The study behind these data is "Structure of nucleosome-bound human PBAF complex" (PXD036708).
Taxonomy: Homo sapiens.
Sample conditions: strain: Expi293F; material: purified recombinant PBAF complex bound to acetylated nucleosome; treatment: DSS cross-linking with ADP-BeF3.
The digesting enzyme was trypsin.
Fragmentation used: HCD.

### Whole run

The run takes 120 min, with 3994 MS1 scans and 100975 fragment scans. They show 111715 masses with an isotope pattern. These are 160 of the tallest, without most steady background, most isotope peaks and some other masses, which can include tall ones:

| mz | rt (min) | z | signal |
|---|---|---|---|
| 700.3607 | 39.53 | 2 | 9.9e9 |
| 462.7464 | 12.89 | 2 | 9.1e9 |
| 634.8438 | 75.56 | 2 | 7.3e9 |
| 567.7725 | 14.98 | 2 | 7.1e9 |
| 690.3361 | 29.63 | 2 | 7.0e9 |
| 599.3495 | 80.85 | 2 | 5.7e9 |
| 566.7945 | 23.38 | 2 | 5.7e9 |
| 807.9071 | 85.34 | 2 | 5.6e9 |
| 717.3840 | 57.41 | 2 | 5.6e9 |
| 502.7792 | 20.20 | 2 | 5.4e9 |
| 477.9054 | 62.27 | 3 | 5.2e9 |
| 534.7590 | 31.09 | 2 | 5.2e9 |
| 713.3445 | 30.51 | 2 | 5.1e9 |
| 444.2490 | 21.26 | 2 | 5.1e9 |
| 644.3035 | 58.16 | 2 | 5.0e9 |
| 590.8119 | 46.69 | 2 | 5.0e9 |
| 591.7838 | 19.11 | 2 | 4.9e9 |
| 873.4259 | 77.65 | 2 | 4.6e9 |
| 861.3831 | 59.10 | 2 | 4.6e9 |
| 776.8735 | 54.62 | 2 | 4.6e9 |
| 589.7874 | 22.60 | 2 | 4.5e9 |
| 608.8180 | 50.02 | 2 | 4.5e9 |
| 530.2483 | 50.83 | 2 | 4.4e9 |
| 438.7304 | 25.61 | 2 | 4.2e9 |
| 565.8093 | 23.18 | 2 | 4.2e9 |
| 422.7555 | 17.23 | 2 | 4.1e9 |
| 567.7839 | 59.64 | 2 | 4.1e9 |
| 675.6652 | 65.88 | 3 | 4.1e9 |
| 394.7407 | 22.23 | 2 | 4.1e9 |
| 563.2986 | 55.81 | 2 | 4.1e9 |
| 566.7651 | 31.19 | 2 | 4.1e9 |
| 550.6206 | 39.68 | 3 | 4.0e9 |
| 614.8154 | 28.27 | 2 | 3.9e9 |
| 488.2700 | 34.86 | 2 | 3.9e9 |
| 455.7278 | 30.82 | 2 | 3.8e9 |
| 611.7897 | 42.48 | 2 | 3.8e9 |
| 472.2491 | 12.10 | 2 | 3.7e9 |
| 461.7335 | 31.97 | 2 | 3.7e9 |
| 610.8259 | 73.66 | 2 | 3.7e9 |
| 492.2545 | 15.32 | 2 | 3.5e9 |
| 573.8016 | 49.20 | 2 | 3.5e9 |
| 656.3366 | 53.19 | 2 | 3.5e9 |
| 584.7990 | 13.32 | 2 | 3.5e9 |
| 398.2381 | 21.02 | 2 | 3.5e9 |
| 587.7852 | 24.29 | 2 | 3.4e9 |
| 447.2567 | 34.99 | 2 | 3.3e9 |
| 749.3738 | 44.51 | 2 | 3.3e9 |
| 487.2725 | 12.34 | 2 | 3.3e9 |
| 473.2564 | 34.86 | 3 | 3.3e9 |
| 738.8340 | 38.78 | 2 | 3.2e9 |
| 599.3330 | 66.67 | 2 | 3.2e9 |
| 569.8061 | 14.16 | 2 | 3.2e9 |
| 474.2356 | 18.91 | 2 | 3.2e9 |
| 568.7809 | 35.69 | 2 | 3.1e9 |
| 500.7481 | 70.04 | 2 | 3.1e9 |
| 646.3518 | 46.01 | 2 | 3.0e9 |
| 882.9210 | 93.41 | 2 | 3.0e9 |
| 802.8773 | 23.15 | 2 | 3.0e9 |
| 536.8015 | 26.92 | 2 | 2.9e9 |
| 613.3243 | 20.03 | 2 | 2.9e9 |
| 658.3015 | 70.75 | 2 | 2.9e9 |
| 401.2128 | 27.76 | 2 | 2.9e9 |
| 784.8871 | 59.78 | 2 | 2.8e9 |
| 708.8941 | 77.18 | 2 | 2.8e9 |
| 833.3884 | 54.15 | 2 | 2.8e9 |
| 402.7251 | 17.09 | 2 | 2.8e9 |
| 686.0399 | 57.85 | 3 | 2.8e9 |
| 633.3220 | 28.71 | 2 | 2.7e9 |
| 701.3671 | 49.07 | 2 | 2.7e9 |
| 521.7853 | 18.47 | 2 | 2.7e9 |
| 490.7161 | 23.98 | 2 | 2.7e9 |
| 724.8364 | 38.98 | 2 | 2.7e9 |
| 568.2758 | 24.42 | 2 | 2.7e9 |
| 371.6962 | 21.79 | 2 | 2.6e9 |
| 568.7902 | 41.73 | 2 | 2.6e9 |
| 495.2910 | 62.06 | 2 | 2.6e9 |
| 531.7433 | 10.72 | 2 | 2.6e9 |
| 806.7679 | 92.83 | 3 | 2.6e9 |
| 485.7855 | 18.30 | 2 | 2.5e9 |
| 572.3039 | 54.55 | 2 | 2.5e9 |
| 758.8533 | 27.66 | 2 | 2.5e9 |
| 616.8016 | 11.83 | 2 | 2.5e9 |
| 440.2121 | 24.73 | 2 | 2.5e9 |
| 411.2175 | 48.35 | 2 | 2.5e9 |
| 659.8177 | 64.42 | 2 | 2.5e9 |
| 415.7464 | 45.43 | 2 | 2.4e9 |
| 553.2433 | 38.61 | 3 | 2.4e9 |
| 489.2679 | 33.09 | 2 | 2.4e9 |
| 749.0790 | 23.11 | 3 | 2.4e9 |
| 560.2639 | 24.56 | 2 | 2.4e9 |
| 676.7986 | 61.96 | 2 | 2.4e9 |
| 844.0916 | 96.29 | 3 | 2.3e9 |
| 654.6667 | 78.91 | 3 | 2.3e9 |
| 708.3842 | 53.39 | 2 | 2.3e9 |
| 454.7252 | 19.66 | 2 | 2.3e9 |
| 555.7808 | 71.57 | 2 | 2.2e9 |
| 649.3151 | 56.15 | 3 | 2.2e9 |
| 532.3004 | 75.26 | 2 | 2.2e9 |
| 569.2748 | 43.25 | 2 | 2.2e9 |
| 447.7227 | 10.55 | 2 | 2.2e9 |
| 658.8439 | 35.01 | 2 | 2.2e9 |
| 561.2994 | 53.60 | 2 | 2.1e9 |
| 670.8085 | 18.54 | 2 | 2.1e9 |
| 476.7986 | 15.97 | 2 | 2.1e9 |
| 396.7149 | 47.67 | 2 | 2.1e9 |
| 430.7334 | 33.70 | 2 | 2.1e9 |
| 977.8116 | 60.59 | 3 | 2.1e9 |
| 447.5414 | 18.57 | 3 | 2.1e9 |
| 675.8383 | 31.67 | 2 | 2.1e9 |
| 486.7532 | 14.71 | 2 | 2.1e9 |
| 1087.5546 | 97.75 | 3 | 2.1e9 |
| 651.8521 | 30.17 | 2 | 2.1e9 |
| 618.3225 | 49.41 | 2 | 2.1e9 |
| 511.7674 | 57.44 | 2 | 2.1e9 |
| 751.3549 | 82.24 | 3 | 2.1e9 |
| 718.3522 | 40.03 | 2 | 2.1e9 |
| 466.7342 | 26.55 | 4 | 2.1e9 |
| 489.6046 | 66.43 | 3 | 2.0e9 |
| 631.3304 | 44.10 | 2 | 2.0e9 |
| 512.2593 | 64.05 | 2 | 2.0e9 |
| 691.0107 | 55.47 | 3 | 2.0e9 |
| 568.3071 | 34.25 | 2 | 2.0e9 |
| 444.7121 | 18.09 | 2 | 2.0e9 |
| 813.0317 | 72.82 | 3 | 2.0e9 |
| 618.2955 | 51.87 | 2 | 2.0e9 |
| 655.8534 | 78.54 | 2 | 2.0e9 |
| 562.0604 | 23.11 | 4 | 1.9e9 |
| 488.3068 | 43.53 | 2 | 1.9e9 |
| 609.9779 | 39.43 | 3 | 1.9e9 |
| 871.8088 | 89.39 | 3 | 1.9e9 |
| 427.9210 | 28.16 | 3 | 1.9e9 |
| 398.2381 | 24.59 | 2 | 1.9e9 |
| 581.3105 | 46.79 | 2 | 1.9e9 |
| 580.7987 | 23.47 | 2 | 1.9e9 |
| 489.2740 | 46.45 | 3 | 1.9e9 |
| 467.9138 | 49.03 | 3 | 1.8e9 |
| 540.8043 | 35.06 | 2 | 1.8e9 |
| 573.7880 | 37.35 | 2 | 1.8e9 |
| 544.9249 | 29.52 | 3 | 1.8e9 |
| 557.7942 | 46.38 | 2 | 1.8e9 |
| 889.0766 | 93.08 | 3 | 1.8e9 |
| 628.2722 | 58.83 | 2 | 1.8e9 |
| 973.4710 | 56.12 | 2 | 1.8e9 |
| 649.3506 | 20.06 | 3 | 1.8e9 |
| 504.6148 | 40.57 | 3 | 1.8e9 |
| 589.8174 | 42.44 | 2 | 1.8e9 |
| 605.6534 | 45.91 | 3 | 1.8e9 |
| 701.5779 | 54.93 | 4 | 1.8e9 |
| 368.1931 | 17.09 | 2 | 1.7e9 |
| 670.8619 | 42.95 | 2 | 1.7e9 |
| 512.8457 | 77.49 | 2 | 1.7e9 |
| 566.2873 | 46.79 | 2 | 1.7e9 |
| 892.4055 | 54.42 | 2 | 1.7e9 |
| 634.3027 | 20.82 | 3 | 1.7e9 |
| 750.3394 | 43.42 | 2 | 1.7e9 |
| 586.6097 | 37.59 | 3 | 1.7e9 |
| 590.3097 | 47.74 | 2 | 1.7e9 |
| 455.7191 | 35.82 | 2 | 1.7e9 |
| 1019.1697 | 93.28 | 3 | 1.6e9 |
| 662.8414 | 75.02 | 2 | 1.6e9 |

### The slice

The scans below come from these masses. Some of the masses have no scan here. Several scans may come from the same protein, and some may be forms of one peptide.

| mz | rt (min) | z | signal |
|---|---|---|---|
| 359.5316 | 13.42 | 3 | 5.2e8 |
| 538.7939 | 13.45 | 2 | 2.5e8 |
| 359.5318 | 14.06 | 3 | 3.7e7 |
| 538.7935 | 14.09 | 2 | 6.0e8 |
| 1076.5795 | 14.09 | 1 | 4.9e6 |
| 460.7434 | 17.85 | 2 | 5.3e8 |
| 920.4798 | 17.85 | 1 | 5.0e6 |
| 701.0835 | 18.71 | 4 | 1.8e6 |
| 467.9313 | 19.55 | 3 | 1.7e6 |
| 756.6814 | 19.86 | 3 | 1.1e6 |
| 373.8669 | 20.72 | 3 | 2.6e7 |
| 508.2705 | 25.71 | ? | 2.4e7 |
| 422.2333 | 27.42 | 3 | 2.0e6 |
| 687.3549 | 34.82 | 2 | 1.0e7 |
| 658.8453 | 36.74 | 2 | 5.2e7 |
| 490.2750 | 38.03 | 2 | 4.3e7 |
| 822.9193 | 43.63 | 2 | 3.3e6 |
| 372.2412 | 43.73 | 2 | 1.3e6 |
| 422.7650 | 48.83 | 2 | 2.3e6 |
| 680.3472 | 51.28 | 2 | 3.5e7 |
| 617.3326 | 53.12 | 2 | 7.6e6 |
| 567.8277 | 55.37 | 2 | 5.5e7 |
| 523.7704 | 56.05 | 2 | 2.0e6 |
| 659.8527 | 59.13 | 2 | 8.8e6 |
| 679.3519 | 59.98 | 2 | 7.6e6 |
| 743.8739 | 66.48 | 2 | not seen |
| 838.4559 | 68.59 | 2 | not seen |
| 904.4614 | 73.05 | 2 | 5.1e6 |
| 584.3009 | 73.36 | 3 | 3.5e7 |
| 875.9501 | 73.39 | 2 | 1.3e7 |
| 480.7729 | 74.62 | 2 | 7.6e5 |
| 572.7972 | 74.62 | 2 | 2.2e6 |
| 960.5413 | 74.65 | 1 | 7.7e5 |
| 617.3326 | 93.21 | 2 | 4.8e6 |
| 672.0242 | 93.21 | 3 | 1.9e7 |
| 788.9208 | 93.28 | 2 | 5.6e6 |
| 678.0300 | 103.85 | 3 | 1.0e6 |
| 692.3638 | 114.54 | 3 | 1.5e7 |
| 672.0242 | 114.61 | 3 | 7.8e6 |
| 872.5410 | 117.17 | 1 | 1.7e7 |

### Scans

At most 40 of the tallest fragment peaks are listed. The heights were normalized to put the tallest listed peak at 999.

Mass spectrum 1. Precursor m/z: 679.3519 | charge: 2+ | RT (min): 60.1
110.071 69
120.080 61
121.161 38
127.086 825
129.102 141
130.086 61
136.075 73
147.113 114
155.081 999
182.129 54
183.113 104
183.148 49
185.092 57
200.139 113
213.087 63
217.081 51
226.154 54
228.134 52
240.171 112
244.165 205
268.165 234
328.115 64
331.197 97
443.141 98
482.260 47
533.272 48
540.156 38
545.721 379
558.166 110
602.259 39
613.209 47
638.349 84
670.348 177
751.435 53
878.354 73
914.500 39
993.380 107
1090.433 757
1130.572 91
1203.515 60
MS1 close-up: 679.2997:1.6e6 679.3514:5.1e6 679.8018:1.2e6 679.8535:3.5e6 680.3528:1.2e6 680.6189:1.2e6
Fragment annotation: 120.080 (immonium F), 129.102 (y1-H2O), 130.086 (y1-NH3), 136.075 (immonium Y), 147.113 (y1), 200.139 (a2), 228.134 (b2), 482.260 (y4), 638.349 (y6), 670.348 (parent-H2O^2), 751.435 (y7), 914.500 (y8), 1130.572 (y10)
First choice: QVSEYLGVTSFK
Assignment confidence: strong, 95%
Source protein: PHD finger protein 10 (PHF10, Q8WUB8)

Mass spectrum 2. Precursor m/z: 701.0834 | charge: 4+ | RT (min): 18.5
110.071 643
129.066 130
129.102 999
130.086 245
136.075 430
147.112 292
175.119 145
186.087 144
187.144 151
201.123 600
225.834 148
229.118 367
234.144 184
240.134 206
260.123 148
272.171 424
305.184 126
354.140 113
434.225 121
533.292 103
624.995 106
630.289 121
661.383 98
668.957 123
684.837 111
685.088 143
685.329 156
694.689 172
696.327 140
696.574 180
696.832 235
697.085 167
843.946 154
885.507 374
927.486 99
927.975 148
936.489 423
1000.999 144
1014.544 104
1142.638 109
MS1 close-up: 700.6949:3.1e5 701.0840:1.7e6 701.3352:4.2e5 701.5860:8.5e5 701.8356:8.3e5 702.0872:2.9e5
Fragment annotation: 110.071 (immonium H), 129.102 (y1-H2O), 130.086 (y1-NH3), 136.075 (immonium Y), 147.112 (y1), 187.144 (a2), 234.144 (y2), 305.184 (y3), 354.140 (int(TDH)), 434.225 (y4), 533.292 (y5), 630.289 (b5), 661.383 (y6), 684.837 (parent-CH4SO^4), 685.088 (parent-CH4SO^4 isotope), 696.327 (parent-H2O^4), 696.574 (parent-NH3^4)
First choice: ITDHYKEYSQM[+15.9949]QQQNTQKVEASK selected as M+1
Assignment confidence: strong, 85%
Not ruled out: another sequence or form - very weak, 15%
Source protein: PHD finger protein 10 (PHF10, Q8WUB8)

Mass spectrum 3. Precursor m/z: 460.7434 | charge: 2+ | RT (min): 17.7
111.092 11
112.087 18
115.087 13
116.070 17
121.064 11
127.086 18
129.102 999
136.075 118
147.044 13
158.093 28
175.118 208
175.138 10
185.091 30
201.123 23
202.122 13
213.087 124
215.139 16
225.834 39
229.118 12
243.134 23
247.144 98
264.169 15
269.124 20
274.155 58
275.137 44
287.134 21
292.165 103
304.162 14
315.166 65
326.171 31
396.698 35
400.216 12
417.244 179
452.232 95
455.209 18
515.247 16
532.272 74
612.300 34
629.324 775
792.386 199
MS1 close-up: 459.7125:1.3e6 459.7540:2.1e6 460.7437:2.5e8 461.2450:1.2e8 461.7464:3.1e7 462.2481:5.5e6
Fragment annotation: 112.087 (immonium R-NH3), 136.075 (immonium Y), 158.093 (y1-NH3), 175.118 (y1), 185.091 (int(PD-CO)), 201.123 (int(DL-CO)), 213.087 (int(PD)), 215.139 (int(LE-CO)), 229.118 (int(DL)), 243.134 (int(LE)), 264.169 (a2), 274.155 (b2-H2O), 275.137 (b2-NH3), 287.134 (y2-NH3), 292.165 (b2), 304.162 (y2), 315.166 (y5^2), 326.171 (int(PDL)), 396.698 (y6^2), 400.216 (y3-NH3), 417.244 (y3), 452.232 (parent-NH3^2), 455.209 (int(PDLE)), 515.247 (y4-NH3), 532.272 (y4), 612.300 (y5-NH3), 629.324 (y5), 792.386 (y6)
First choice: KYPDLER
Assignment confidence: very strong, 99%
Source protein: PHD finger protein 10 (PHF10, Q8WUB8)

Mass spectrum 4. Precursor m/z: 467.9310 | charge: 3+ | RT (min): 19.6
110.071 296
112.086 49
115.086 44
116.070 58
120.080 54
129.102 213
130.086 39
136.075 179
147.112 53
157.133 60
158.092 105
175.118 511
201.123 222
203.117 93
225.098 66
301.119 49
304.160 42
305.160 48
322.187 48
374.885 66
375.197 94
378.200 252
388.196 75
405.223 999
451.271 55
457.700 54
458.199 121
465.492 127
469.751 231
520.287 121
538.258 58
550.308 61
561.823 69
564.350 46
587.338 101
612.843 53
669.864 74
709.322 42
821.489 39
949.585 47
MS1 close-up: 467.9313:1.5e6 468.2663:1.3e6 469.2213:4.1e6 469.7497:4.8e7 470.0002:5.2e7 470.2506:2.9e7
Fragment annotation: 110.071 (immonium H), 112.086 (immonium R-NH3), 136.075 (immonium Y), 158.092 (y1-NH3), 175.118 (y1), 201.123 (a2), 451.271 (y3), 564.350 (y4), 587.338 (y9^2), 821.489 (y6), 949.585 (y7)
First choice: DLSHKEKLYLR
Assignment confidence: very strong, 99%
Source protein: PHD finger protein 10 (PHF10, Q8WUB8)

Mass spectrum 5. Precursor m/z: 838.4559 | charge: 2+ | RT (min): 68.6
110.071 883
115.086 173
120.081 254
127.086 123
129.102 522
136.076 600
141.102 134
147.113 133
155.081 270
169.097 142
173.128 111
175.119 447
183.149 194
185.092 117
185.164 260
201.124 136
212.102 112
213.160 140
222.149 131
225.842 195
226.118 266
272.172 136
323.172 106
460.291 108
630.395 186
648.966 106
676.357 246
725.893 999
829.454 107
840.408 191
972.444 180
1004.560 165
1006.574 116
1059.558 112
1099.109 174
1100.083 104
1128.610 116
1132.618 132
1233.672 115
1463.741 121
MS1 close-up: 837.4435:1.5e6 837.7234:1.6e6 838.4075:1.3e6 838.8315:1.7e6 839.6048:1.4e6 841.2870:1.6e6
Fragment annotation: 175.119 (y1), 185.164 (a2), 213.160 (b2), 460.291 (y4), 630.395 (y6), 829.454 (parent-H2O^2), 1004.560 (y9), 1132.618 (y10), 1233.672 (y11), 1463.741 (y13)
First choice: VITETQC[+57.0215]TLGLTALR
Assignment confidence: very strong, 99%
Source protein: PHD finger protein 10 (PHF10, Q8WUB8)

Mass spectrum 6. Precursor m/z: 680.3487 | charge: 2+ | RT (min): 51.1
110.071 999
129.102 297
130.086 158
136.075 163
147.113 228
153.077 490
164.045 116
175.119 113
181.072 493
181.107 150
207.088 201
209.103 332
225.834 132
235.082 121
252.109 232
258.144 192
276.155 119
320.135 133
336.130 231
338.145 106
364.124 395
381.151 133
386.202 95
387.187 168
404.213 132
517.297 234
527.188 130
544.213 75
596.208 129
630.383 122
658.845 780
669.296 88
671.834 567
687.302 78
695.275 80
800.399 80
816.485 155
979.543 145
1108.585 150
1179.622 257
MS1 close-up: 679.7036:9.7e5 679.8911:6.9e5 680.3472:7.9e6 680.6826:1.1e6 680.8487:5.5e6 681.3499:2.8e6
Fragment annotation: 110.071 (immonium H), 129.102 (y1-H2O), 130.086 (y1-NH3), 136.075 (immonium Y), 147.113 (y1), 153.077 (a1), 181.072 (b1), 252.109 (b2), 258.144 (y2-H2O), 276.155 (y2), 381.151 (b3), 386.202 (y3-H2O), 387.187 (y3-NH3), 404.213 (y3), 517.297 (y4), 544.213 (b4), 630.383 (y5), 671.834 (parent-NH3^2), 816.485 (y7), 979.543 (y8), 1108.585 (y9), 1179.622 (y10)
First choice: [+43.0058]-HAEYSVILQEK
Assignment confidence: strong, 90%
Source protein: PHD finger protein 10 (PHF10, Q8WUB8)

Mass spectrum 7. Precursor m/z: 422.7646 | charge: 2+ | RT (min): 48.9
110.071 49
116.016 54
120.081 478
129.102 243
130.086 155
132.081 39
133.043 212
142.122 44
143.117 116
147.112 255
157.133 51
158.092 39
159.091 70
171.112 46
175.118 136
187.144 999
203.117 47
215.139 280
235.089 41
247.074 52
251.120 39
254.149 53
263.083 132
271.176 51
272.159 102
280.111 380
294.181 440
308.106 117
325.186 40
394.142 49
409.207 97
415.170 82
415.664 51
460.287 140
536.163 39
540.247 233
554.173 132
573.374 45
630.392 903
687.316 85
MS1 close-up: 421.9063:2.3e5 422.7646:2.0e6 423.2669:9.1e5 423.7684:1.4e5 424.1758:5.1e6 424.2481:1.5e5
Compared with scan 5, this peptide measures about 831.38 Da lighter. Shared peaks include that scan's y1, y4 and y6.
Fragment annotation: 143.117 (int(LG-CO)), 158.092 (y1-NH3), 171.112 (int(LG)), 175.118 (y1), 187.144 (a2), 215.139 (b2), 254.149 (b3-H2O), 271.176 (y2-NH3), 272.159 (b3), 460.287 (y4), 573.374 (y5), 630.392 (y6)
First choice: TLGLTALR
Assignment confidence: very strong, 98%
Source protein: PHD finger protein 10 (PHF10, Q8WUB8)

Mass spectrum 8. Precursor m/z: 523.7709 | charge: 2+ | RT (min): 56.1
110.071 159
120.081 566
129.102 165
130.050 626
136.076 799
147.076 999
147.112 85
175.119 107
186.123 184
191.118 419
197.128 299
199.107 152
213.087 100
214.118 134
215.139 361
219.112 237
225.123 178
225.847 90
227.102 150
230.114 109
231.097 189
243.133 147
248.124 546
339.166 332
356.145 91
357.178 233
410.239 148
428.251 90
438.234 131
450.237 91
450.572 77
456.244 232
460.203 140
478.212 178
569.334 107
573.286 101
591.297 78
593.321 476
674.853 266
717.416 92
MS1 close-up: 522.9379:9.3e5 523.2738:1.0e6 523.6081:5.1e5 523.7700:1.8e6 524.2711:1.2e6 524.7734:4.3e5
Fragment annotation: 130.050 (y1-NH3), 147.076 (y1), 186.123 (int(NV-CO)), 214.118 (int(NV)), 215.139 (a2), 225.123 (b2-H2O), 230.114 (y2-H2O), 231.097 (y2-NH3), 243.133 (b2), 248.124 (y2), 339.166 (b3-H2O), 357.178 (b3), 428.251 (a4), 438.234 (b4-H2O), 456.244 (b4), 460.203 (y4-H2O), 478.212 (y4), 569.334 (b5), 573.286 (y5-H2O), 591.297 (y5)
First choice: ELNVITETQ
Assignment confidence: very strong, 99%
Source protein: PHD finger protein 10 (PHF10, Q8WUB8)

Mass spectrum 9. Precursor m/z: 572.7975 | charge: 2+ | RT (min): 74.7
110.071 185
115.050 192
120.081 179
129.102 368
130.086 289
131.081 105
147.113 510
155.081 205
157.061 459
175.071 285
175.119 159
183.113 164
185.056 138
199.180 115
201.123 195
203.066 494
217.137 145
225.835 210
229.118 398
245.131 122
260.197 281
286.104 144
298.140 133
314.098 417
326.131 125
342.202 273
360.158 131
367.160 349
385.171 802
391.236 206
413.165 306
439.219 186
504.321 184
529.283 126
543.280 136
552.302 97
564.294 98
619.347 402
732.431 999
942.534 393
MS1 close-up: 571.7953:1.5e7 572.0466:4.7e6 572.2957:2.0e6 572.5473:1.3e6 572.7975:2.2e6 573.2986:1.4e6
Fragment annotation: 129.102 (y1-H2O), 130.086 (y1-NH3), 147.113 (y1), 175.071 (a2), 185.056 (b2-H2O), 201.123 (int(ID-CO)), 203.066 (b2), 217.137 (int(LM-CO)), 229.118 (int(ID)), 245.131 (int(LM)), 260.197 (y2), 286.104 (a3), 314.098 (b3), 326.131 (int(DE[-18.0106]V)), 342.202 (int(IDL)), 360.158 (int(DLM)), 385.171 (a4), 391.236 (y3), 413.165 (b4), 439.219 (int(DE[-18.0106]VI)), 504.321 (y4), 529.283 (y9^2), 619.347 (y5), 732.431 (y6), 942.534 (y8)
First choice: SDE[-18.0106]VIDLMIK
Assignment confidence: strong, 85%
Not ruled out: another sequence or form - very weak, 15%
Source protein: PHD finger protein 10 (PHF10, Q8WUB8)

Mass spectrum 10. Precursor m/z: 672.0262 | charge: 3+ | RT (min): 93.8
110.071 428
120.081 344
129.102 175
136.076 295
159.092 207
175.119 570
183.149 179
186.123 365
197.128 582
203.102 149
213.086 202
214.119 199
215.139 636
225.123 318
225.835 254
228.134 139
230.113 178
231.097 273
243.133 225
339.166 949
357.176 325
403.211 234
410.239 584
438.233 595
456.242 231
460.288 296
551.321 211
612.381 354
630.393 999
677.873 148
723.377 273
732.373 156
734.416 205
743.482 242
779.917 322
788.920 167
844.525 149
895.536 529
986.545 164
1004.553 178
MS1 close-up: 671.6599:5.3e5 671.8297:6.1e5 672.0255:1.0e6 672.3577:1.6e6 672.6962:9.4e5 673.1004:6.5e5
Fragment annotation: -
First choice: no reliable match

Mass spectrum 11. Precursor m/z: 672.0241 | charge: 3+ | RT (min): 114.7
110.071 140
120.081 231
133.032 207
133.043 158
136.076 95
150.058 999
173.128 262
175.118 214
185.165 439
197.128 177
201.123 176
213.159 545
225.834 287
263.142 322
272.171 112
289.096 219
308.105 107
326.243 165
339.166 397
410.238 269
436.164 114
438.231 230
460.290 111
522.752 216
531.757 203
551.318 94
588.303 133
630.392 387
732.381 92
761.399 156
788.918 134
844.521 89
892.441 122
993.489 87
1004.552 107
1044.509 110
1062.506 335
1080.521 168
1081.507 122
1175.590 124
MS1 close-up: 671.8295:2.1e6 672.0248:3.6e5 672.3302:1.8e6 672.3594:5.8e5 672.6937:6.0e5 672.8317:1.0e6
Fragment annotation: 133.043 (immonium C(cam)), 175.118 (y1), 197.128 (a2), 339.166 (b3), 410.238 (a4), 438.231 (b4), 460.290 (y4), 551.318 (b5), 630.392 (y6), 732.381 (y13^2), 788.918 (y14^2), 844.521 (y8), 993.489 (b9-NH3), 1004.552 (y9)
First choice: [-18.0106]-ELNVITETQC[+57.0215]TLGLTALR
Assignment confidence: weak, 40%
Not ruled out: another sequence or form - weak, 60%
Source protein: PHD finger protein 10 (PHF10, Q8WUB8), if the peptide is right

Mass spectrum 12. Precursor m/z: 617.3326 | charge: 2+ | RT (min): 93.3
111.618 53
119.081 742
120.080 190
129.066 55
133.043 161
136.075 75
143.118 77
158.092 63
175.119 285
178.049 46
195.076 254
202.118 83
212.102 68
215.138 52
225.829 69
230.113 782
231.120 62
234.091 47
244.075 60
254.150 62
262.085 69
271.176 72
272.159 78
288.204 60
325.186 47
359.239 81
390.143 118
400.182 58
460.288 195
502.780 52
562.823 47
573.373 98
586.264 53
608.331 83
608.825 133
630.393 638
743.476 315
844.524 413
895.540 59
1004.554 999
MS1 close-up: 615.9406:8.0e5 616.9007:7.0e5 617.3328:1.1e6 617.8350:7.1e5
Relative to scan 7, this peptide measures about 389.14 Da heavier. Recurring here: scan 7's y1, y4, y5 and y6.
Fragment annotation: 133.043 (immonium C(cam)), 158.092 (y1-NH3), 175.119 (y1), 202.118 (a2), 212.102 (b2-H2O), 215.138 (int(TL)), 230.113 (b2), 234.091 (int(C[+57.0215]T-CO)), 244.075 (int(C[+57.0215]T-H2O)), 254.150 (int(TLG-H2O)), 262.085 (int(C[+57.0215]T)), 271.176 (y2-NH3), 272.159 (int(TLG)), 288.204 (y2), 359.239 (y3), 390.143 (b3), 460.288 (y4), 502.780 (y9^2), 573.373 (y5), 586.264 (b5-H2O), 608.331 (parent-H2O^2), 608.825 (parent-NH3^2), 630.393 (y6), 743.476 (y7), 844.524 (y8), 1004.554 (y9)
First choice: TQC[+57.0215]TLGLTALR
Assignment confidence: very strong, 99%
Source protein: PHD finger protein 10 (PHF10, Q8WUB8)

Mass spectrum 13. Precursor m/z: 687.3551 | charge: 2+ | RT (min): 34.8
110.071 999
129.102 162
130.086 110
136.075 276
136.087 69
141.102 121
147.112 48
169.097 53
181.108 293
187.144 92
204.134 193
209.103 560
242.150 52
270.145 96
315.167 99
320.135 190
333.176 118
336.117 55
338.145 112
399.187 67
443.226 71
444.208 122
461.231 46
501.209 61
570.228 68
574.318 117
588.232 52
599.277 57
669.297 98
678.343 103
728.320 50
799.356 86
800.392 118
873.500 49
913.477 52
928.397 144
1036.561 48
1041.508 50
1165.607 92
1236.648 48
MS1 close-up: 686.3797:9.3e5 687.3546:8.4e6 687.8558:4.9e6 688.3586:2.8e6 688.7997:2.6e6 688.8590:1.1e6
Fragment annotation: 110.071 (immonium H), 129.102 (y1-H2O), 130.086 (y1-NH3), 136.075 (immonium Y), 147.112 (y1), 181.108 (a2), 209.103 (b2), 242.150 (int(LQ)), 315.167 (y2-H2O), 320.135 (b3-H2O), 333.176 (y2), 338.145 (b3), 443.226 (y3-H2O), 444.208 (y3-NH3), 461.231 (y3), 501.209 (b4), 570.228 (b5-H2O), 574.318 (y4), 669.297 (b6-H2O), 678.343 (parent-H2O^2), 800.392 (b7), 873.500 (y7), 913.477 (b8), 1036.561 (y8), 1165.607 (y9), 1236.648 (y10)
First choice: HAEYSVILQE[+57.0215]K
Assignment confidence: moderate, 75%
Not ruled out: another sequence or form - very weak, 25%
Source protein: PHD finger protein 10 (PHF10, Q8WUB8), if the peptide is right

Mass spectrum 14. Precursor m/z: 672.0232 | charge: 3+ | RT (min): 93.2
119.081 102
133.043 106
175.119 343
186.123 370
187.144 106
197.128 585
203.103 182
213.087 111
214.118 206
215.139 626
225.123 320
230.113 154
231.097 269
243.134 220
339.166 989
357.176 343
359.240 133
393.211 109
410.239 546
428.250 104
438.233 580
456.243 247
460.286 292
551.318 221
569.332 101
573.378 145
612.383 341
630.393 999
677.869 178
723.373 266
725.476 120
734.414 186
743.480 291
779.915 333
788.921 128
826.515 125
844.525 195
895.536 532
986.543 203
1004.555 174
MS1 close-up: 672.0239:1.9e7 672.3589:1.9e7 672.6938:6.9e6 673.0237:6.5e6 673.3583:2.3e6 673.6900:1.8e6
Fragment annotation: -
First choice: no reliable match

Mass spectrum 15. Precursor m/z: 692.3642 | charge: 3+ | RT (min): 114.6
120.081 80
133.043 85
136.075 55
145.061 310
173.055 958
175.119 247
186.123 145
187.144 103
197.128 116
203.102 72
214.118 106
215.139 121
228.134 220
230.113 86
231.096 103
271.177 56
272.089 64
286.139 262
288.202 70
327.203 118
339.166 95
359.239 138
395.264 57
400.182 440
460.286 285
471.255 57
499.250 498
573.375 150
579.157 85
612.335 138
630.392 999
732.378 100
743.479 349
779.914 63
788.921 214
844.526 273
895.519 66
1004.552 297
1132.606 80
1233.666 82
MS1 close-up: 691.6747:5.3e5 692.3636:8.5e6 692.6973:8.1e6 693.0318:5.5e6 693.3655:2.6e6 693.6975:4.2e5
Against scan 5, this peptide measures about 399.17 Da heavier. Recurring here: scan 5's y1, y4, y6, y9, y10 and y11. Shifted by that mass: scan 5's b2 to 612.335 (b5 here).
Fragment annotation: 133.043 (immonium C(cam)), 145.061 (a1), 173.055 (b1), 175.119 (y1), 186.123 (int(NV-CO)), 187.144 (int(IT-CO)), 197.128 (int(IT-H2O)), 203.102 (int(TE-CO)), 214.118 (int(NV)), 215.139 (int(IT)), 228.134 (int(LN)), 230.113 (int(TQ)), 231.096 (int(TE)), 271.177 (y2-NH3), 286.139 (b2), 288.202 (y2), 327.203 (int(LNV)), 359.239 (y3), 400.182 (b3), 460.286 (y4), 471.255 (a4), 499.250 (b4), 573.375 (y5), 612.335 (b5), 630.392 (y6), 732.378 (y13^2), 743.479 (y7), 779.914 (y14-H2O^2), 788.921 (y14^2), 844.526 (y8), 1004.552 (y9), 1132.606 (y10), 1233.666 (y11)
First choice: [+43.0058]-ELNVITETQC[+57.0215]TLGLTALR
Assignment confidence: strong, 90%
Source protein: PHD finger protein 10 (PHF10, Q8WUB8)

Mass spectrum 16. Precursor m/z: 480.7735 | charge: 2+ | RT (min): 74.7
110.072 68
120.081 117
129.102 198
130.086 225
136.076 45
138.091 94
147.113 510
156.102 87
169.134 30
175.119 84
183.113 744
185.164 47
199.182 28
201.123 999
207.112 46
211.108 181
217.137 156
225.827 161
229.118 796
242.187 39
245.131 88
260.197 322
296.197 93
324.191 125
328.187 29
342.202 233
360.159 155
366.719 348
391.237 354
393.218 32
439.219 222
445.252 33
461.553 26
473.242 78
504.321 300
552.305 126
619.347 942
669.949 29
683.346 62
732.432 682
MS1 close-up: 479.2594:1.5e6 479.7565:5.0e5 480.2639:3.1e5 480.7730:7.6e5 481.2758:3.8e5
Against scan 9, this peptide measures about 184.05 Da lighter. The two peak together, so the shorter may have broken off the longer in the ion source. Recurring here: scan 9's y1, y2, y3, y4, y5 and y6. Shifted by that mass: that scan's b4 to 229.118 (b2 here).
Fragment annotation: 129.102 (y1-H2O), 130.086 (y1-NH3), 147.113 (y1), 201.123 (a2), 211.108 (b2-H2O), 217.137 (int(LM-CO)), 229.118 (b2), 242.187 (y2-H2O), 245.131 (int(LM)), 260.197 (y2), 324.191 (b3-H2O), 328.187 (int(VID)), 342.202 (b3), 360.159 (int(DLM)), 366.719 (y6^2), 391.237 (y3), 439.219 (b4-H2O), 473.242 (int(IDLM)), 504.321 (y4), 552.305 (b5-H2O), 619.347 (y5), 683.346 (b6-H2O), 732.432 (y6)
First choice: EVIDLMIK
Assignment confidence: very strong, 99%
Source protein: PHD finger protein 10 (PHF10, Q8WUB8)

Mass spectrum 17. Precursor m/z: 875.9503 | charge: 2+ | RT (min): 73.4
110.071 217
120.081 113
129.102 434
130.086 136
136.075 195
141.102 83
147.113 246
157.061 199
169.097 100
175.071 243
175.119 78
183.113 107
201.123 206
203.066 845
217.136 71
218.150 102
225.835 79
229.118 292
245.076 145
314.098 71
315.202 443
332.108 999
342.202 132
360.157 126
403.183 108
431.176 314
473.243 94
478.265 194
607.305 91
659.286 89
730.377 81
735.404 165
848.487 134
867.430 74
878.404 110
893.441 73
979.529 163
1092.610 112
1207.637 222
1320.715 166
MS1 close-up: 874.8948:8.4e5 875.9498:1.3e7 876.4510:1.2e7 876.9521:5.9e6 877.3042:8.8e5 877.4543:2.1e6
Fragment annotation: 129.102 (y1-H2O), 130.086 (y1-NH3), 136.075 (immonium Y), 141.102 (int(PA-CO)), 147.113 (y1), 169.097 (int(PA)), 175.071 (a2), 201.123 (y2-NH3), 203.066 (b2), 218.150 (y2), 229.118 (int(EV)), 245.076 (int(DE)), 314.098 (b3-H2O), 315.202 (y3), 332.108 (b3), 342.202 (int(EVI)), 360.157 (int(DLM)), 403.183 (a4), 431.176 (b4), 473.243 (int(IDLM)), 478.265 (y4), 607.305 (y5), 659.286 (b6), 735.404 (y6), 848.487 (y7), 867.430 (parent-NH3^2), 979.529 (y8), 1092.610 (y9), 1207.637 (y10), 1320.715 (y11)
First choice: SDEVIDLMIKEYPAK
Assignment confidence: very strong, 99%
Source protein: PHD finger protein 10 (PHF10, Q8WUB8)

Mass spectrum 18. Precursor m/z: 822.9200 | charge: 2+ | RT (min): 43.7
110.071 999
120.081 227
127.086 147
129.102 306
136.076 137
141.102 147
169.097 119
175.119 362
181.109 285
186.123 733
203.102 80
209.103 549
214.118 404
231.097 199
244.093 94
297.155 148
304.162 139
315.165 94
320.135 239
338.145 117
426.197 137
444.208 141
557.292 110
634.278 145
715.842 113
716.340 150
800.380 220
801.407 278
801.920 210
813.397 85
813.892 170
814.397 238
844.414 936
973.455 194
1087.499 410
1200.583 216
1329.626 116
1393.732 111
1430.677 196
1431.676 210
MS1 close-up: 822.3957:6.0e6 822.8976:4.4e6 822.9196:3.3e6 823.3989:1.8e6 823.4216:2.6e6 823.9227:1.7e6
Fragment annotation: 110.071 (immonium H), 136.076 (immonium Y), 175.119 (y1), 181.109 (a2), 209.103 (b2), 304.162 (y2), 320.135 (b3-H2O), 338.145 (b3), 814.397 (parent-NH3^2)
First choice: HAEYSVILQEK[+43.0058]ER
Assignment confidence: weak, 40%
Not ruled out: another sequence or form - weak, 60%
Source protein: PHD finger protein 10 (PHF10, Q8WUB8), if the peptide is right

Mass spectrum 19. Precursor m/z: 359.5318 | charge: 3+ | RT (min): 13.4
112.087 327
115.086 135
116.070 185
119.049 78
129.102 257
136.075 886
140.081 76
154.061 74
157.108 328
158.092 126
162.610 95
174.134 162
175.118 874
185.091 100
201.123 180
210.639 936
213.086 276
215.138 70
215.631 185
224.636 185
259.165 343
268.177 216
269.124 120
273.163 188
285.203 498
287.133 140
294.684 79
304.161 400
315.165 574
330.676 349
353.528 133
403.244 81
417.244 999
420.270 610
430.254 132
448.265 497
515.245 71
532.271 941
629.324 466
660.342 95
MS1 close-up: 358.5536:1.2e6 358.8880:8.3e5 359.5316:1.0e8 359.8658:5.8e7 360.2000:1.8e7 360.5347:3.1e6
Relative to scan 3, this peptide measures about 156.10 Da heavier. The peaks in common include that scan's y1, y2, y3, y4, y5 and y5^2. Shifted by that mass: scan 3's b2 to 448.265 (b3 here).
Fragment annotation: 112.087 (immonium R-NH3), 136.075 (immonium Y), 157.108 (y1-H2O), 158.092 (y1-NH3), 175.118 (y1), 185.091 (int(PD-CO)), 213.086 (int(PD)), 215.631 (b3-H2O^2), 224.636 (b3^2), 268.177 (b2-NH3), 273.163 (b4^2), 285.203 (b2), 287.133 (y2-NH3), 304.161 (y2), 315.165 (y5^2), 330.676 (b5^2), 353.528 (parent-H2O^3), 417.244 (y3), 420.270 (a3), 430.254 (b3-H2O), 448.265 (b3), 515.245 (y4-NH3), 532.271 (y4), 629.324 (y5), 660.342 (b5)
First choice: RKYPDLER
Assignment confidence: very strong, 99%
Source protein: PHD finger protein 10 (PHF10, Q8WUB8)

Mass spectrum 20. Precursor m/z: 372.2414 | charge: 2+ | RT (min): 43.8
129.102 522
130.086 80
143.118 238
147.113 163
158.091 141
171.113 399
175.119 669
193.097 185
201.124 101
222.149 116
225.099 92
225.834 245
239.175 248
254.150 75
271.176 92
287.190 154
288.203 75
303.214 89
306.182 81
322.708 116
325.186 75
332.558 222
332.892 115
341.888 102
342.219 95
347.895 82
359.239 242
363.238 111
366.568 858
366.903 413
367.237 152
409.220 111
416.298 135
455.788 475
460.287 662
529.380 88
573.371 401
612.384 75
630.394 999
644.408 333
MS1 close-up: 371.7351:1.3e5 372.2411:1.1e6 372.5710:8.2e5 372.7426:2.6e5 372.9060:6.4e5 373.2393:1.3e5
Against scan 7, this peptide measures about 101.05 Da lighter. The peaks in common include that scan's y1, y4, y5 and y6. Moved by the same mass: that scan's b3 to 171.113 (b2 here).
Fragment annotation: 143.118 (a2), 158.091 (y1-NH3), 171.113 (b2), 175.119 (y1), 271.176 (y2-NH3), 287.190 (y5^2), 288.203 (y2), 359.239 (y3), 363.238 (parent-H2O^2), 367.237 (b4-H2O), 460.287 (y4), 573.371 (y5), 612.384 (y6-H2O), 630.394 (y6)
First choice: LGLTALR
Assignment confidence: very strong, 99%
Source protein: PHD finger protein 10 (PHF10, Q8WUB8)

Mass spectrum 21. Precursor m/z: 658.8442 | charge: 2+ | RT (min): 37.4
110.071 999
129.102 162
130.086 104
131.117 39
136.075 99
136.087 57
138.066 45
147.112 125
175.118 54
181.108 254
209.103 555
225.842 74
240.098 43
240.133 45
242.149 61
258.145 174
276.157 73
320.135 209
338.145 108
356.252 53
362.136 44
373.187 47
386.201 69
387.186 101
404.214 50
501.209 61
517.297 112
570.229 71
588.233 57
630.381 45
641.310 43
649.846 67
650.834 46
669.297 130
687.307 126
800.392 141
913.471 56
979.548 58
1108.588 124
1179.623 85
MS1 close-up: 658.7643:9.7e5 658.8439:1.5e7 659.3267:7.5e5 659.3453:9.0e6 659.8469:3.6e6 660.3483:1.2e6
Compared with scan 6, the neutral mass is about 43.01 Da lighter. Shared peaks include scan 6's y1, y2, y3, y4, y5, y8, y9 and y10. Shifted by that mass: scan 6's b2 to 209.103, b3 to 338.145, b4 to 501.209.
Fragment annotation: 110.071 (immonium H), 129.102 (y1-H2O), 130.086 (y1-NH3), 136.075 (immonium Y), 147.112 (y1), 181.108 (a2), 209.103 (b2), 242.149 (int(LQ)), 258.145 (y2-H2O), 276.157 (y2), 320.135 (b3-H2O), 338.145 (b3), 386.201 (y3-H2O), 387.186 (y3-NH3), 404.214 (y3), 501.209 (b4), 517.297 (y4), 570.229 (b5-H2O), 630.381 (y5), 649.846 (parent-H2O^2), 669.297 (b6-H2O), 687.307 (b6), 800.392 (b7), 913.471 (b8), 979.548 (y8), 1108.588 (y9), 1179.623 (y10)
First choice: HAEYSVILQEK
Assignment confidence: very strong, 99%
Source protein: PHD finger protein 10 (PHF10, Q8WUB8)

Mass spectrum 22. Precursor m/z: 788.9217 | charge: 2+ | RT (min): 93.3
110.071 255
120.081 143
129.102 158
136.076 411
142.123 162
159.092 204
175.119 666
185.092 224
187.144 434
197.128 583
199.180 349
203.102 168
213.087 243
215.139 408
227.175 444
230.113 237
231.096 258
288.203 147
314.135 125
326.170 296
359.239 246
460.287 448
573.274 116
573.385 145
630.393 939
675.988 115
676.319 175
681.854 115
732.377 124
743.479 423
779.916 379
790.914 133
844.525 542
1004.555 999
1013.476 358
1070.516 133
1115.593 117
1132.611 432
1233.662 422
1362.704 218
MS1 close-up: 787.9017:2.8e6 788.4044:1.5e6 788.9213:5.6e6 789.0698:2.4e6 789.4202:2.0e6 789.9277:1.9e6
Compared with scan 5, the neutral mass is about 99.07 Da lighter. Shared peaks include that scan's y1, y4, y6, y9, y10 and y11.
Fragment annotation: 175.119 (y1), 187.144 (a2), 197.128 (b2-H2O), 203.102 (int(TE-CO)), 213.087 (int(TE-H2O)), 215.139 (b2), 230.113 (int(TQ)), 231.096 (int(TE)), 288.203 (y2), 326.170 (b3-H2O), 359.239 (y3), 460.287 (y4), 630.393 (y6), 681.854 (y12^2), 732.377 (y13^2), 743.479 (y7), 779.916 (parent-H2O^2), 844.525 (y8), 1004.555 (y9), 1115.593 (y10-NH3), 1132.611 (y10), 1233.662 (y11), 1362.704 (y12)
First choice: ITETQC[+57.0215]TLGLTALR
Assignment confidence: very strong, 99%
Source protein: PHD finger protein 10 (PHF10, Q8WUB8)

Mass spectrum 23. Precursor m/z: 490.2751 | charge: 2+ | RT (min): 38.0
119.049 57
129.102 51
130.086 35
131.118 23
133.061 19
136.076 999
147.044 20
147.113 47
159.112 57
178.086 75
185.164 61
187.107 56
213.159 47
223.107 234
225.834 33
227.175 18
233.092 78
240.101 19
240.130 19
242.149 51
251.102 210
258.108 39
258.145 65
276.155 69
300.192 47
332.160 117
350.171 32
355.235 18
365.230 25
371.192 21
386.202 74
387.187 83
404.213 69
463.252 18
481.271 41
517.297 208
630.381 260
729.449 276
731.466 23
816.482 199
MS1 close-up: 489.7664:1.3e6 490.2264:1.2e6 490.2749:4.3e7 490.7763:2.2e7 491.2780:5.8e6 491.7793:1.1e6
Compared with scan 21, this peptide measures about 337.14 Da lighter. The peaks in common include scan 21's y1, y2, y3, y4 and y5. Shifted by that mass: scan 21's b6 to 350.171 (b3 here), b7 to 463.252 (b4 here).
Fragment annotation: 129.102 (y1-H2O), 130.086 (y1-NH3), 136.076 (immonium Y), 147.113 (y1), 159.112 (int(SV-CO)), 185.164 (int(VI-CO)), 187.107 (int(SV)), 213.159 (int(VI)), 223.107 (a2), 227.175 (int(IL)), 233.092 (b2-H2O), 242.149 (int(LQ)), 251.102 (b2), 258.108 (int(QE)), 258.145 (y2-H2O), 276.155 (y2), 300.192 (int(SVI)), 332.160 (b3-H2O), 350.171 (b3), 355.235 (int(ILQ)), 365.230 (y6^2), 371.192 (int(LQE)), 386.202 (y3-H2O), 387.187 (y3-NH3), 404.213 (y3), 463.252 (b4), 481.271 (parent-H2O^2), 517.297 (y4), 630.381 (y5), 729.449 (y6), 816.482 (y7)
First choice: YSVILQEK
Assignment confidence: very strong, 99%
Source protein: PHD finger protein 10 (PHF10, Q8WUB8)

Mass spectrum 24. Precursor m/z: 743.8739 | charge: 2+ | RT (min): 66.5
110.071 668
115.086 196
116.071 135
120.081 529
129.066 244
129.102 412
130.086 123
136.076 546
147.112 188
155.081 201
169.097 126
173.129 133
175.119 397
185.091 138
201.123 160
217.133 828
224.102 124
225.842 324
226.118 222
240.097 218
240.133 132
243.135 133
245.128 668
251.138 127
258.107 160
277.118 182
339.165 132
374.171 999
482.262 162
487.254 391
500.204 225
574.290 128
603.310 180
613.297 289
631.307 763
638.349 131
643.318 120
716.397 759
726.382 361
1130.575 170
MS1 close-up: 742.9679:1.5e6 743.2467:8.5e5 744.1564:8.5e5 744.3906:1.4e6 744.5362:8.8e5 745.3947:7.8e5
Compared with scan 1, this peptide measures about 129.04 Da heavier. Recurring here: that scan's y1, y4, y6 and y10.
Fragment annotation: 120.081 (immonium F), 129.102 (y1-H2O), 130.086 (y1-NH3), 136.076 (immonium Y), 147.112 (y1), 240.097 (b2-H2O), 258.107 (b2), 339.165 (b3-H2O), 482.262 (y4), 638.349 (y6), 1130.575 (y10)
First choice: EQVSEYLGVTSFK
Assignment confidence: strong, 85%
Not ruled out: another sequence or form - very weak, 15%
Source protein: PHD finger protein 10 (PHF10, Q8WUB8)

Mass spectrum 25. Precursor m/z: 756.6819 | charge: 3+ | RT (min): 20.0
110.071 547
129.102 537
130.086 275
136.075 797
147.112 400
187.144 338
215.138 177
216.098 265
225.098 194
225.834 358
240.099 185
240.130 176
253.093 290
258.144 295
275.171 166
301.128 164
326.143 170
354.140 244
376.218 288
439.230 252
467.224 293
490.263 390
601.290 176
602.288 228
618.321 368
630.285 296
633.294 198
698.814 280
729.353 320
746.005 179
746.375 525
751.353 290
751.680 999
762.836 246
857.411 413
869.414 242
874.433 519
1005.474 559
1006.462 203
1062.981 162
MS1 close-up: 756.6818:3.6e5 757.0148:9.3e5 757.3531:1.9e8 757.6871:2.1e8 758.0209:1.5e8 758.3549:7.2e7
Fragment annotation: -
First choice: unassigned

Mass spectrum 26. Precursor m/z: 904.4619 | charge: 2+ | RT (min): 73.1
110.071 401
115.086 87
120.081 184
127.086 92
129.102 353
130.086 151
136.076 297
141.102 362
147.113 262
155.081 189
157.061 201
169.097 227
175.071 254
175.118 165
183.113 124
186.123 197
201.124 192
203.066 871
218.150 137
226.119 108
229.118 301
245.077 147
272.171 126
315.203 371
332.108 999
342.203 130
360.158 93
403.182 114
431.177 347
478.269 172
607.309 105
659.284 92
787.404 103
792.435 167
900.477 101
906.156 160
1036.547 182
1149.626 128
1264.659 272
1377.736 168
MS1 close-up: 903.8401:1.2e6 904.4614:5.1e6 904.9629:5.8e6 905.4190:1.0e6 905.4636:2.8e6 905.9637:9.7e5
Compared with scan 17, the neutral mass is about 57.02 Da heavier. Shared peaks include that scan's b3, b4, b6, y1, y2, y3, y4 and y5. Moved by the same mass: that scan's y8 to 1036.547, y9 to 1149.626, y10 to 1264.659, y11 to 1377.736.
Fragment annotation: 129.102 (y1-H2O), 130.086 (y1-NH3), 136.076 (immonium Y), 141.102 (int(PA-CO)), 147.113 (y1), 169.097 (int(PA)), 175.071 (a2), 201.124 (y2-NH3), 203.066 (b2), 218.150 (y2), 229.118 (int(EV)), 245.077 (int(DE)), 315.203 (y3), 332.108 (b3), 342.203 (int(EVI)), 360.158 (int(DLM)), 403.182 (a4), 431.177 (b4), 478.269 (y4), 607.309 (y5), 659.284 (b6), 1036.547 (y8), 1149.626 (y9), 1264.659 (y10), 1377.736 (y11)
First choice: SDEVIDLMIK[+57.0215]EYPAK
Assignment confidence: moderate, 70%
Not ruled out: another sequence or form - very weak, 30%
Source protein: PHD finger protein 10 (PHF10, Q8WUB8), if the peptide is right

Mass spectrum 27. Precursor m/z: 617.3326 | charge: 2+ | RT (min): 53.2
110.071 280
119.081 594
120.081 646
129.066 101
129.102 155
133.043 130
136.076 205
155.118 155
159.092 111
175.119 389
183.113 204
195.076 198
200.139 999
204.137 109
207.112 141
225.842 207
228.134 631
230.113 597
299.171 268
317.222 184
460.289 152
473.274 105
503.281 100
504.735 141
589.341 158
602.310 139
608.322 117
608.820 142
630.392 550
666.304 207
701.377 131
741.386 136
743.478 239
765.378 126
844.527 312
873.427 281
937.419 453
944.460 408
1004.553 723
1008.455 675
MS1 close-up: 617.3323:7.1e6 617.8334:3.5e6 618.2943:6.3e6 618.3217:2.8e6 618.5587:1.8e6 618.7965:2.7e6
The same precursor as scan 12, but 40 min earlier. The peaks in common include that scan's b2, y1, y4, y6, y7, y8 and y9.
Fragment annotation: 133.043 (immonium C(cam)), 175.119 (y1), 230.113 (b2), 460.289 (y4), 608.322 (parent-H2O^2), 608.820 (parent-NH3^2), 630.392 (y6), 743.478 (y7), 844.527 (y8), 1004.553 (y9)
First choice: TQC[+57.0215]TLGLTALR
Assignment confidence: very strong, 99%
Source protein: PHD finger protein 10 (PHF10, Q8WUB8)

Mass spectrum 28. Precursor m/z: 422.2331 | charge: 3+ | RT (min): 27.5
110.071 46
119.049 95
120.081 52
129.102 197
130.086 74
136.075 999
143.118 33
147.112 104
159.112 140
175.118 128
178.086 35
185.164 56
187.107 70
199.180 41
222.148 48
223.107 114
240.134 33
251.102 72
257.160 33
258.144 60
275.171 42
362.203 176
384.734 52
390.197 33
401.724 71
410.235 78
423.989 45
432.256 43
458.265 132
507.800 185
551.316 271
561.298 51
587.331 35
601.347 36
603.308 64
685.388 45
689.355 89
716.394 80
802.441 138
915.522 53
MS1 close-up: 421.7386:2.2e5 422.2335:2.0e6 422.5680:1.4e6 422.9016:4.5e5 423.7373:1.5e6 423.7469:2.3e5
Relative to scan 23, the neutral mass is about 285.14 Da heavier. Recurring here: scan 23's b2. Shifted by that mass: that scan's y1 to 432.256 (y3 here), y2 to 561.298 (y4 here), y3 to 689.355 (y5 here), y4 to 802.441 (y6 here), y5 to 915.522 (y7 here).
Fragment annotation: 136.075 (immonium Y), 159.112 (int(SV-CO)), 175.118 (y1), 187.107 (int(SV)), 223.107 (a2), 240.134 (int(EK-H2O)), 251.102 (b2), 258.144 (int(EK)), 401.724 (y6^2), 432.256 (y3), 458.265 (y7^2), 507.800 (y8^2), 551.316 (y9^2), 561.298 (y4), 689.355 (y5), 802.441 (y6), 915.522 (y7)
First choice: YSVILQEKER
Assignment confidence: very strong, 99%
Source protein: PHD finger protein 10 (PHF10, Q8WUB8)

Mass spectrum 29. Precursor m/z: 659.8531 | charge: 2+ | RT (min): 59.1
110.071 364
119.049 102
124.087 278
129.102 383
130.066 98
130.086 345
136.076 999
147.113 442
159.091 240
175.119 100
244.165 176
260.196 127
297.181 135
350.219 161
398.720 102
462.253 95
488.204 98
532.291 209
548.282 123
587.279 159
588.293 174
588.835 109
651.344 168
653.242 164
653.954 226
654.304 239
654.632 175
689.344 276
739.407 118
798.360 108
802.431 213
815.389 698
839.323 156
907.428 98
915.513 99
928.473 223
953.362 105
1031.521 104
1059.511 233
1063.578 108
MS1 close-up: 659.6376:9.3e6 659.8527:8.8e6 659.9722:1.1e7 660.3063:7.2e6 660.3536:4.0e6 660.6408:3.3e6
Relative to scan 16, the neutral mass is about 358.16 Da heavier. Recurring here: that scan's y1 and y2. Shifted by that mass: scan 16's b2 to 587.279 (b5 here).
Fragment annotation: 129.102 (y1-H2O), 130.086 (y1-NH3), 147.113 (y1), 260.196 (y2), 587.279 (b5), 651.344 (parent-NH3^2), 798.360 (b7-NH3), 815.389 (b7), 928.473 (b8), 1031.521 (a9), 1059.511 (b9)
First choice: RSDEVIDLMIK
Assignment confidence: very strong, 99%
Source protein: PHD finger protein 10 (PHF10, Q8WUB8)

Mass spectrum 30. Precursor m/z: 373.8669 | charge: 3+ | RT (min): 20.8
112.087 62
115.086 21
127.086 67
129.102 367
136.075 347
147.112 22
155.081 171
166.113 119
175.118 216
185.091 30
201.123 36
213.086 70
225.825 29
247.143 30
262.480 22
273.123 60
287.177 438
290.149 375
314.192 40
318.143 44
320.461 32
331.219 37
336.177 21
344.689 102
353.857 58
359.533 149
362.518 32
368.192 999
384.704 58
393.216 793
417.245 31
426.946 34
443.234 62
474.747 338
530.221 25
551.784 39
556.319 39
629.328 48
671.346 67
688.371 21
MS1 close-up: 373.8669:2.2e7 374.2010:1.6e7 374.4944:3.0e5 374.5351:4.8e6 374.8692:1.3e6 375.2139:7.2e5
Fragment annotation: 112.087 (immonium R-NH3), 136.075 (immonium Y), 166.113 (y2^2), 175.118 (y1), 185.091 (int(PD-CO)), 213.086 (int(PD)), 262.480 (y6^3), 287.177 (y4^2), 314.192 (y2-NH3), 318.143 (b2-NH3), 331.219 (y2), 336.177 (y5-NH3^2), 344.689 (y5^2), 368.192 (parent-NH3^3), 384.704 (y6-NH3^2), 393.216 (y6^2), 443.234 (y3-NH3), 474.747 (y7^2), 530.221 (b4-NH3), 556.319 (y4-NH3), 671.346 (y5-NH3), 688.371 (y5)
First choice: K[+43.0058]YPDLERR
Assignment confidence: weak, 60%
Not ruled out: [+43.0058]-KYPDLERR - very weak, 25%
Source protein: PHD finger protein 10 (PHF10, Q8WUB8)

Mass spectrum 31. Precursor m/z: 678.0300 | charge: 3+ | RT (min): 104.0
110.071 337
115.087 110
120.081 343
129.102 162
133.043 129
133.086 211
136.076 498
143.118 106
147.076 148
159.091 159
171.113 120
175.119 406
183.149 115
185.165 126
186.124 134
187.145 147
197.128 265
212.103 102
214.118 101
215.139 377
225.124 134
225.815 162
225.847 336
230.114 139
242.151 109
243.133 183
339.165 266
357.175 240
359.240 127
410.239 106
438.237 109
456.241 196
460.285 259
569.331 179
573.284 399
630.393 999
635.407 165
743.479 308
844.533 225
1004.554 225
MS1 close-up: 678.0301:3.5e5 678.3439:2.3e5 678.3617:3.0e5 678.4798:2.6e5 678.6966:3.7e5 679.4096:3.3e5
Relative to scan 15, the neutral mass is about 43.00 Da lighter. The peaks in common include scan 15's y1, y3, y4, y6, y7, y8 and y9. Shifted by that mass: that scan's b2 to 243.133, b3 to 357.175, b4 to 456.241, b5 to 569.331.
Fragment annotation: 133.043 (immonium C(cam)), 143.118 (int(LG-CO)), 171.113 (int(LG)), 175.119 (y1), 186.124 (int(NV-CO)), 212.103 (int(TQ-H2O)), 214.118 (int(NV)), 215.139 (a2), 225.124 (b2-H2O), 230.114 (int(TQ)), 243.133 (b2), 339.165 (b3-H2O), 357.175 (b3), 359.240 (y3), 438.237 (b4-H2O), 456.241 (b4), 460.285 (y4), 569.331 (b5), 630.393 (y6), 743.479 (y7), 844.533 (y8), 1004.554 (y9)
First choice: ELNVITETQC[+57.0215]TLGLTALR
Assignment confidence: very strong, 99%
Source protein: PHD finger protein 10 (PHF10, Q8WUB8)

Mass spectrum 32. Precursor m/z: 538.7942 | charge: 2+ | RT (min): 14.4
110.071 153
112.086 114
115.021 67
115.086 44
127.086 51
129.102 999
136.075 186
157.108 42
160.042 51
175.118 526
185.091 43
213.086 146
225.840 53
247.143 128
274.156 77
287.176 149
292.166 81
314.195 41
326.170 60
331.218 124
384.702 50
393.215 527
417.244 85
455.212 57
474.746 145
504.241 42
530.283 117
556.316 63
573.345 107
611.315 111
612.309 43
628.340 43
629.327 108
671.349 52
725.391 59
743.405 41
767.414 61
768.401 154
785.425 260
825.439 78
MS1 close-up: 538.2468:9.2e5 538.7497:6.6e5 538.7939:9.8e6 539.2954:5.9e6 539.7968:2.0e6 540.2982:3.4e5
Compared with scan 3, this peptide measures about 156.10 Da heavier. Recurring here: scan 3's b2 and y1. Shifted by that mass, divided by the ion's charge: scan 3's y3 to 573.345 (y4 here), y5 to 785.425 (y6 here), y5^2 to 393.215 (y6^2 here), y6^2 to 474.746 (y7^2 here).
Fragment annotation: 112.086 (immonium R-NH3), 136.075 (immonium Y), 157.108 (y1-H2O), 175.118 (y1), 185.091 (int(PD-CO)), 213.086 (int(PD)), 274.156 (b2-H2O), 287.176 (y4^2), 292.166 (b2), 314.195 (y2-NH3), 326.170 (int(PDL)), 331.218 (y2), 384.702 (y6-NH3^2), 393.215 (y6^2), 455.212 (int(PDLE)), 474.746 (y7^2), 504.241 (b4), 530.283 (parent-NH3^2), 556.316 (y4-NH3), 573.345 (y4), 611.315 (int(PDLER)), 671.349 (y5-NH3), 767.414 (y6-H2O), 768.401 (y6-NH3), 785.425 (y6)
First choice: KYPDLERR
Assignment confidence: very strong, 99%
Source protein: PHD finger protein 10 (PHF10, Q8WUB8)

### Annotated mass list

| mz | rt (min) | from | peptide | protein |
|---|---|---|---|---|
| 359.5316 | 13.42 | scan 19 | RKYPDLER | PHF10 |
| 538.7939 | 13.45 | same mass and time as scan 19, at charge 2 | RKYPDLER | PHF10 |
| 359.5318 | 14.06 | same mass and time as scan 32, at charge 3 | KYPDLERR | PHF10 |
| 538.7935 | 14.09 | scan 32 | KYPDLERR | PHF10 |
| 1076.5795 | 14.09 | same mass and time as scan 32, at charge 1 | KYPDLERR | PHF10 |
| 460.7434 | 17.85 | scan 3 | KYPDLER | PHF10 |
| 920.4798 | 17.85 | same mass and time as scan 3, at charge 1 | KYPDLER | PHF10 |
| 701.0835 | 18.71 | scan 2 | ITDHYKEYSQM[+15.9949]QQQNTQKVEASK selected as M+1 | PHF10 |
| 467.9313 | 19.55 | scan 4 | DLSHKEKLYLR | PHF10 |
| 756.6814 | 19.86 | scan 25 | unknown | - |
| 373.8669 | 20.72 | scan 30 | K[+43.0058]YPDLERR (site uncertain) | PHF10 |
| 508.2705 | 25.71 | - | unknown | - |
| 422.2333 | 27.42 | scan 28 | YSVILQEKER | PHF10 |
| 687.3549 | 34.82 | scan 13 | HAEYSVILQE[+57.0215]K (uncertain) | PHF10, if the peptide is right |
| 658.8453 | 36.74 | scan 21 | HAEYSVILQEK | PHF10 |
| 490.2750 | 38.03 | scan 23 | YSVILQEK | PHF10 |
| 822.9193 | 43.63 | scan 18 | HAEYSVILQEK[+43.0058]ER (only a guess) | PHF10, if the peptide is right |
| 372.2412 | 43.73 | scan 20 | LGLTALR | PHF10 |
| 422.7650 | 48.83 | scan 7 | TLGLTALR | PHF10 |
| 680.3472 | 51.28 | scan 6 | [+43.0058]-HAEYSVILQEK | PHF10 |
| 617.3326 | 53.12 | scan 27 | TQC[+57.0215]TLGLTALR | PHF10 |
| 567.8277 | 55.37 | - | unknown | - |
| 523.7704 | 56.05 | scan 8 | ELNVITETQ | PHF10 |
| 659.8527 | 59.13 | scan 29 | RSDEVIDLMIK | PHF10 |
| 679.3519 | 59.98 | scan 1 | QVSEYLGVTSFK | PHF10 |
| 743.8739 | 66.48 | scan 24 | EQVSEYLGVTSFK | PHF10 |
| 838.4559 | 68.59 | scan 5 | VITETQC[+57.0215]TLGLTALR | PHF10 |
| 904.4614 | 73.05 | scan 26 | SDEVIDLMIK[+57.0215]EYPAK (uncertain) | PHF10, if the peptide is right |
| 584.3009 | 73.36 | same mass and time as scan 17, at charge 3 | SDEVIDLMIKEYPAK | PHF10 |
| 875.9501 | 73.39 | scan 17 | SDEVIDLMIKEYPAK | PHF10 |
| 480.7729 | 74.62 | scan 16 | EVIDLMIK | PHF10 |
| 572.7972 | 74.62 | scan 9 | SDE[-18.0106]VIDLMIK | PHF10 |
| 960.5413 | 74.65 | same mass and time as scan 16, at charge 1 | EVIDLMIK | PHF10 |
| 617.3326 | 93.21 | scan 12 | TQC[+57.0215]TLGLTALR | PHF10 |
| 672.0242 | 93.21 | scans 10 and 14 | unknown | - |
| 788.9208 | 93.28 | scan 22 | ITETQC[+57.0215]TLGLTALR | PHF10 |
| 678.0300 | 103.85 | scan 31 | ELNVITETQC[+57.0215]TLGLTALR | PHF10 |
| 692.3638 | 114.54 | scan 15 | [+43.0058]-ELNVITETQC[+57.0215]TLGLTALR | PHF10 |
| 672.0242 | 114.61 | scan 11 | [-18.0106]-ELNVITETQC[+57.0215]TLGLTALR (only a guess) | PHF10, if the peptide is right |
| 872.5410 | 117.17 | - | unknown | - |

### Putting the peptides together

- Scans 1, 2, 3, 4, 5, 6, 7, 8, 9, 12, 15, 16, 17, 19, 20, 21, 22, 23, 24, 27, 28, 29, 30, 31 and 32: 21 peptides of PHD finger protein 10 (PHF10, Q8WUB8). These scans cover residues 92-170 and 173-195 of its 498 residues. Scans 11, 13, 18 and 26 may belong here too.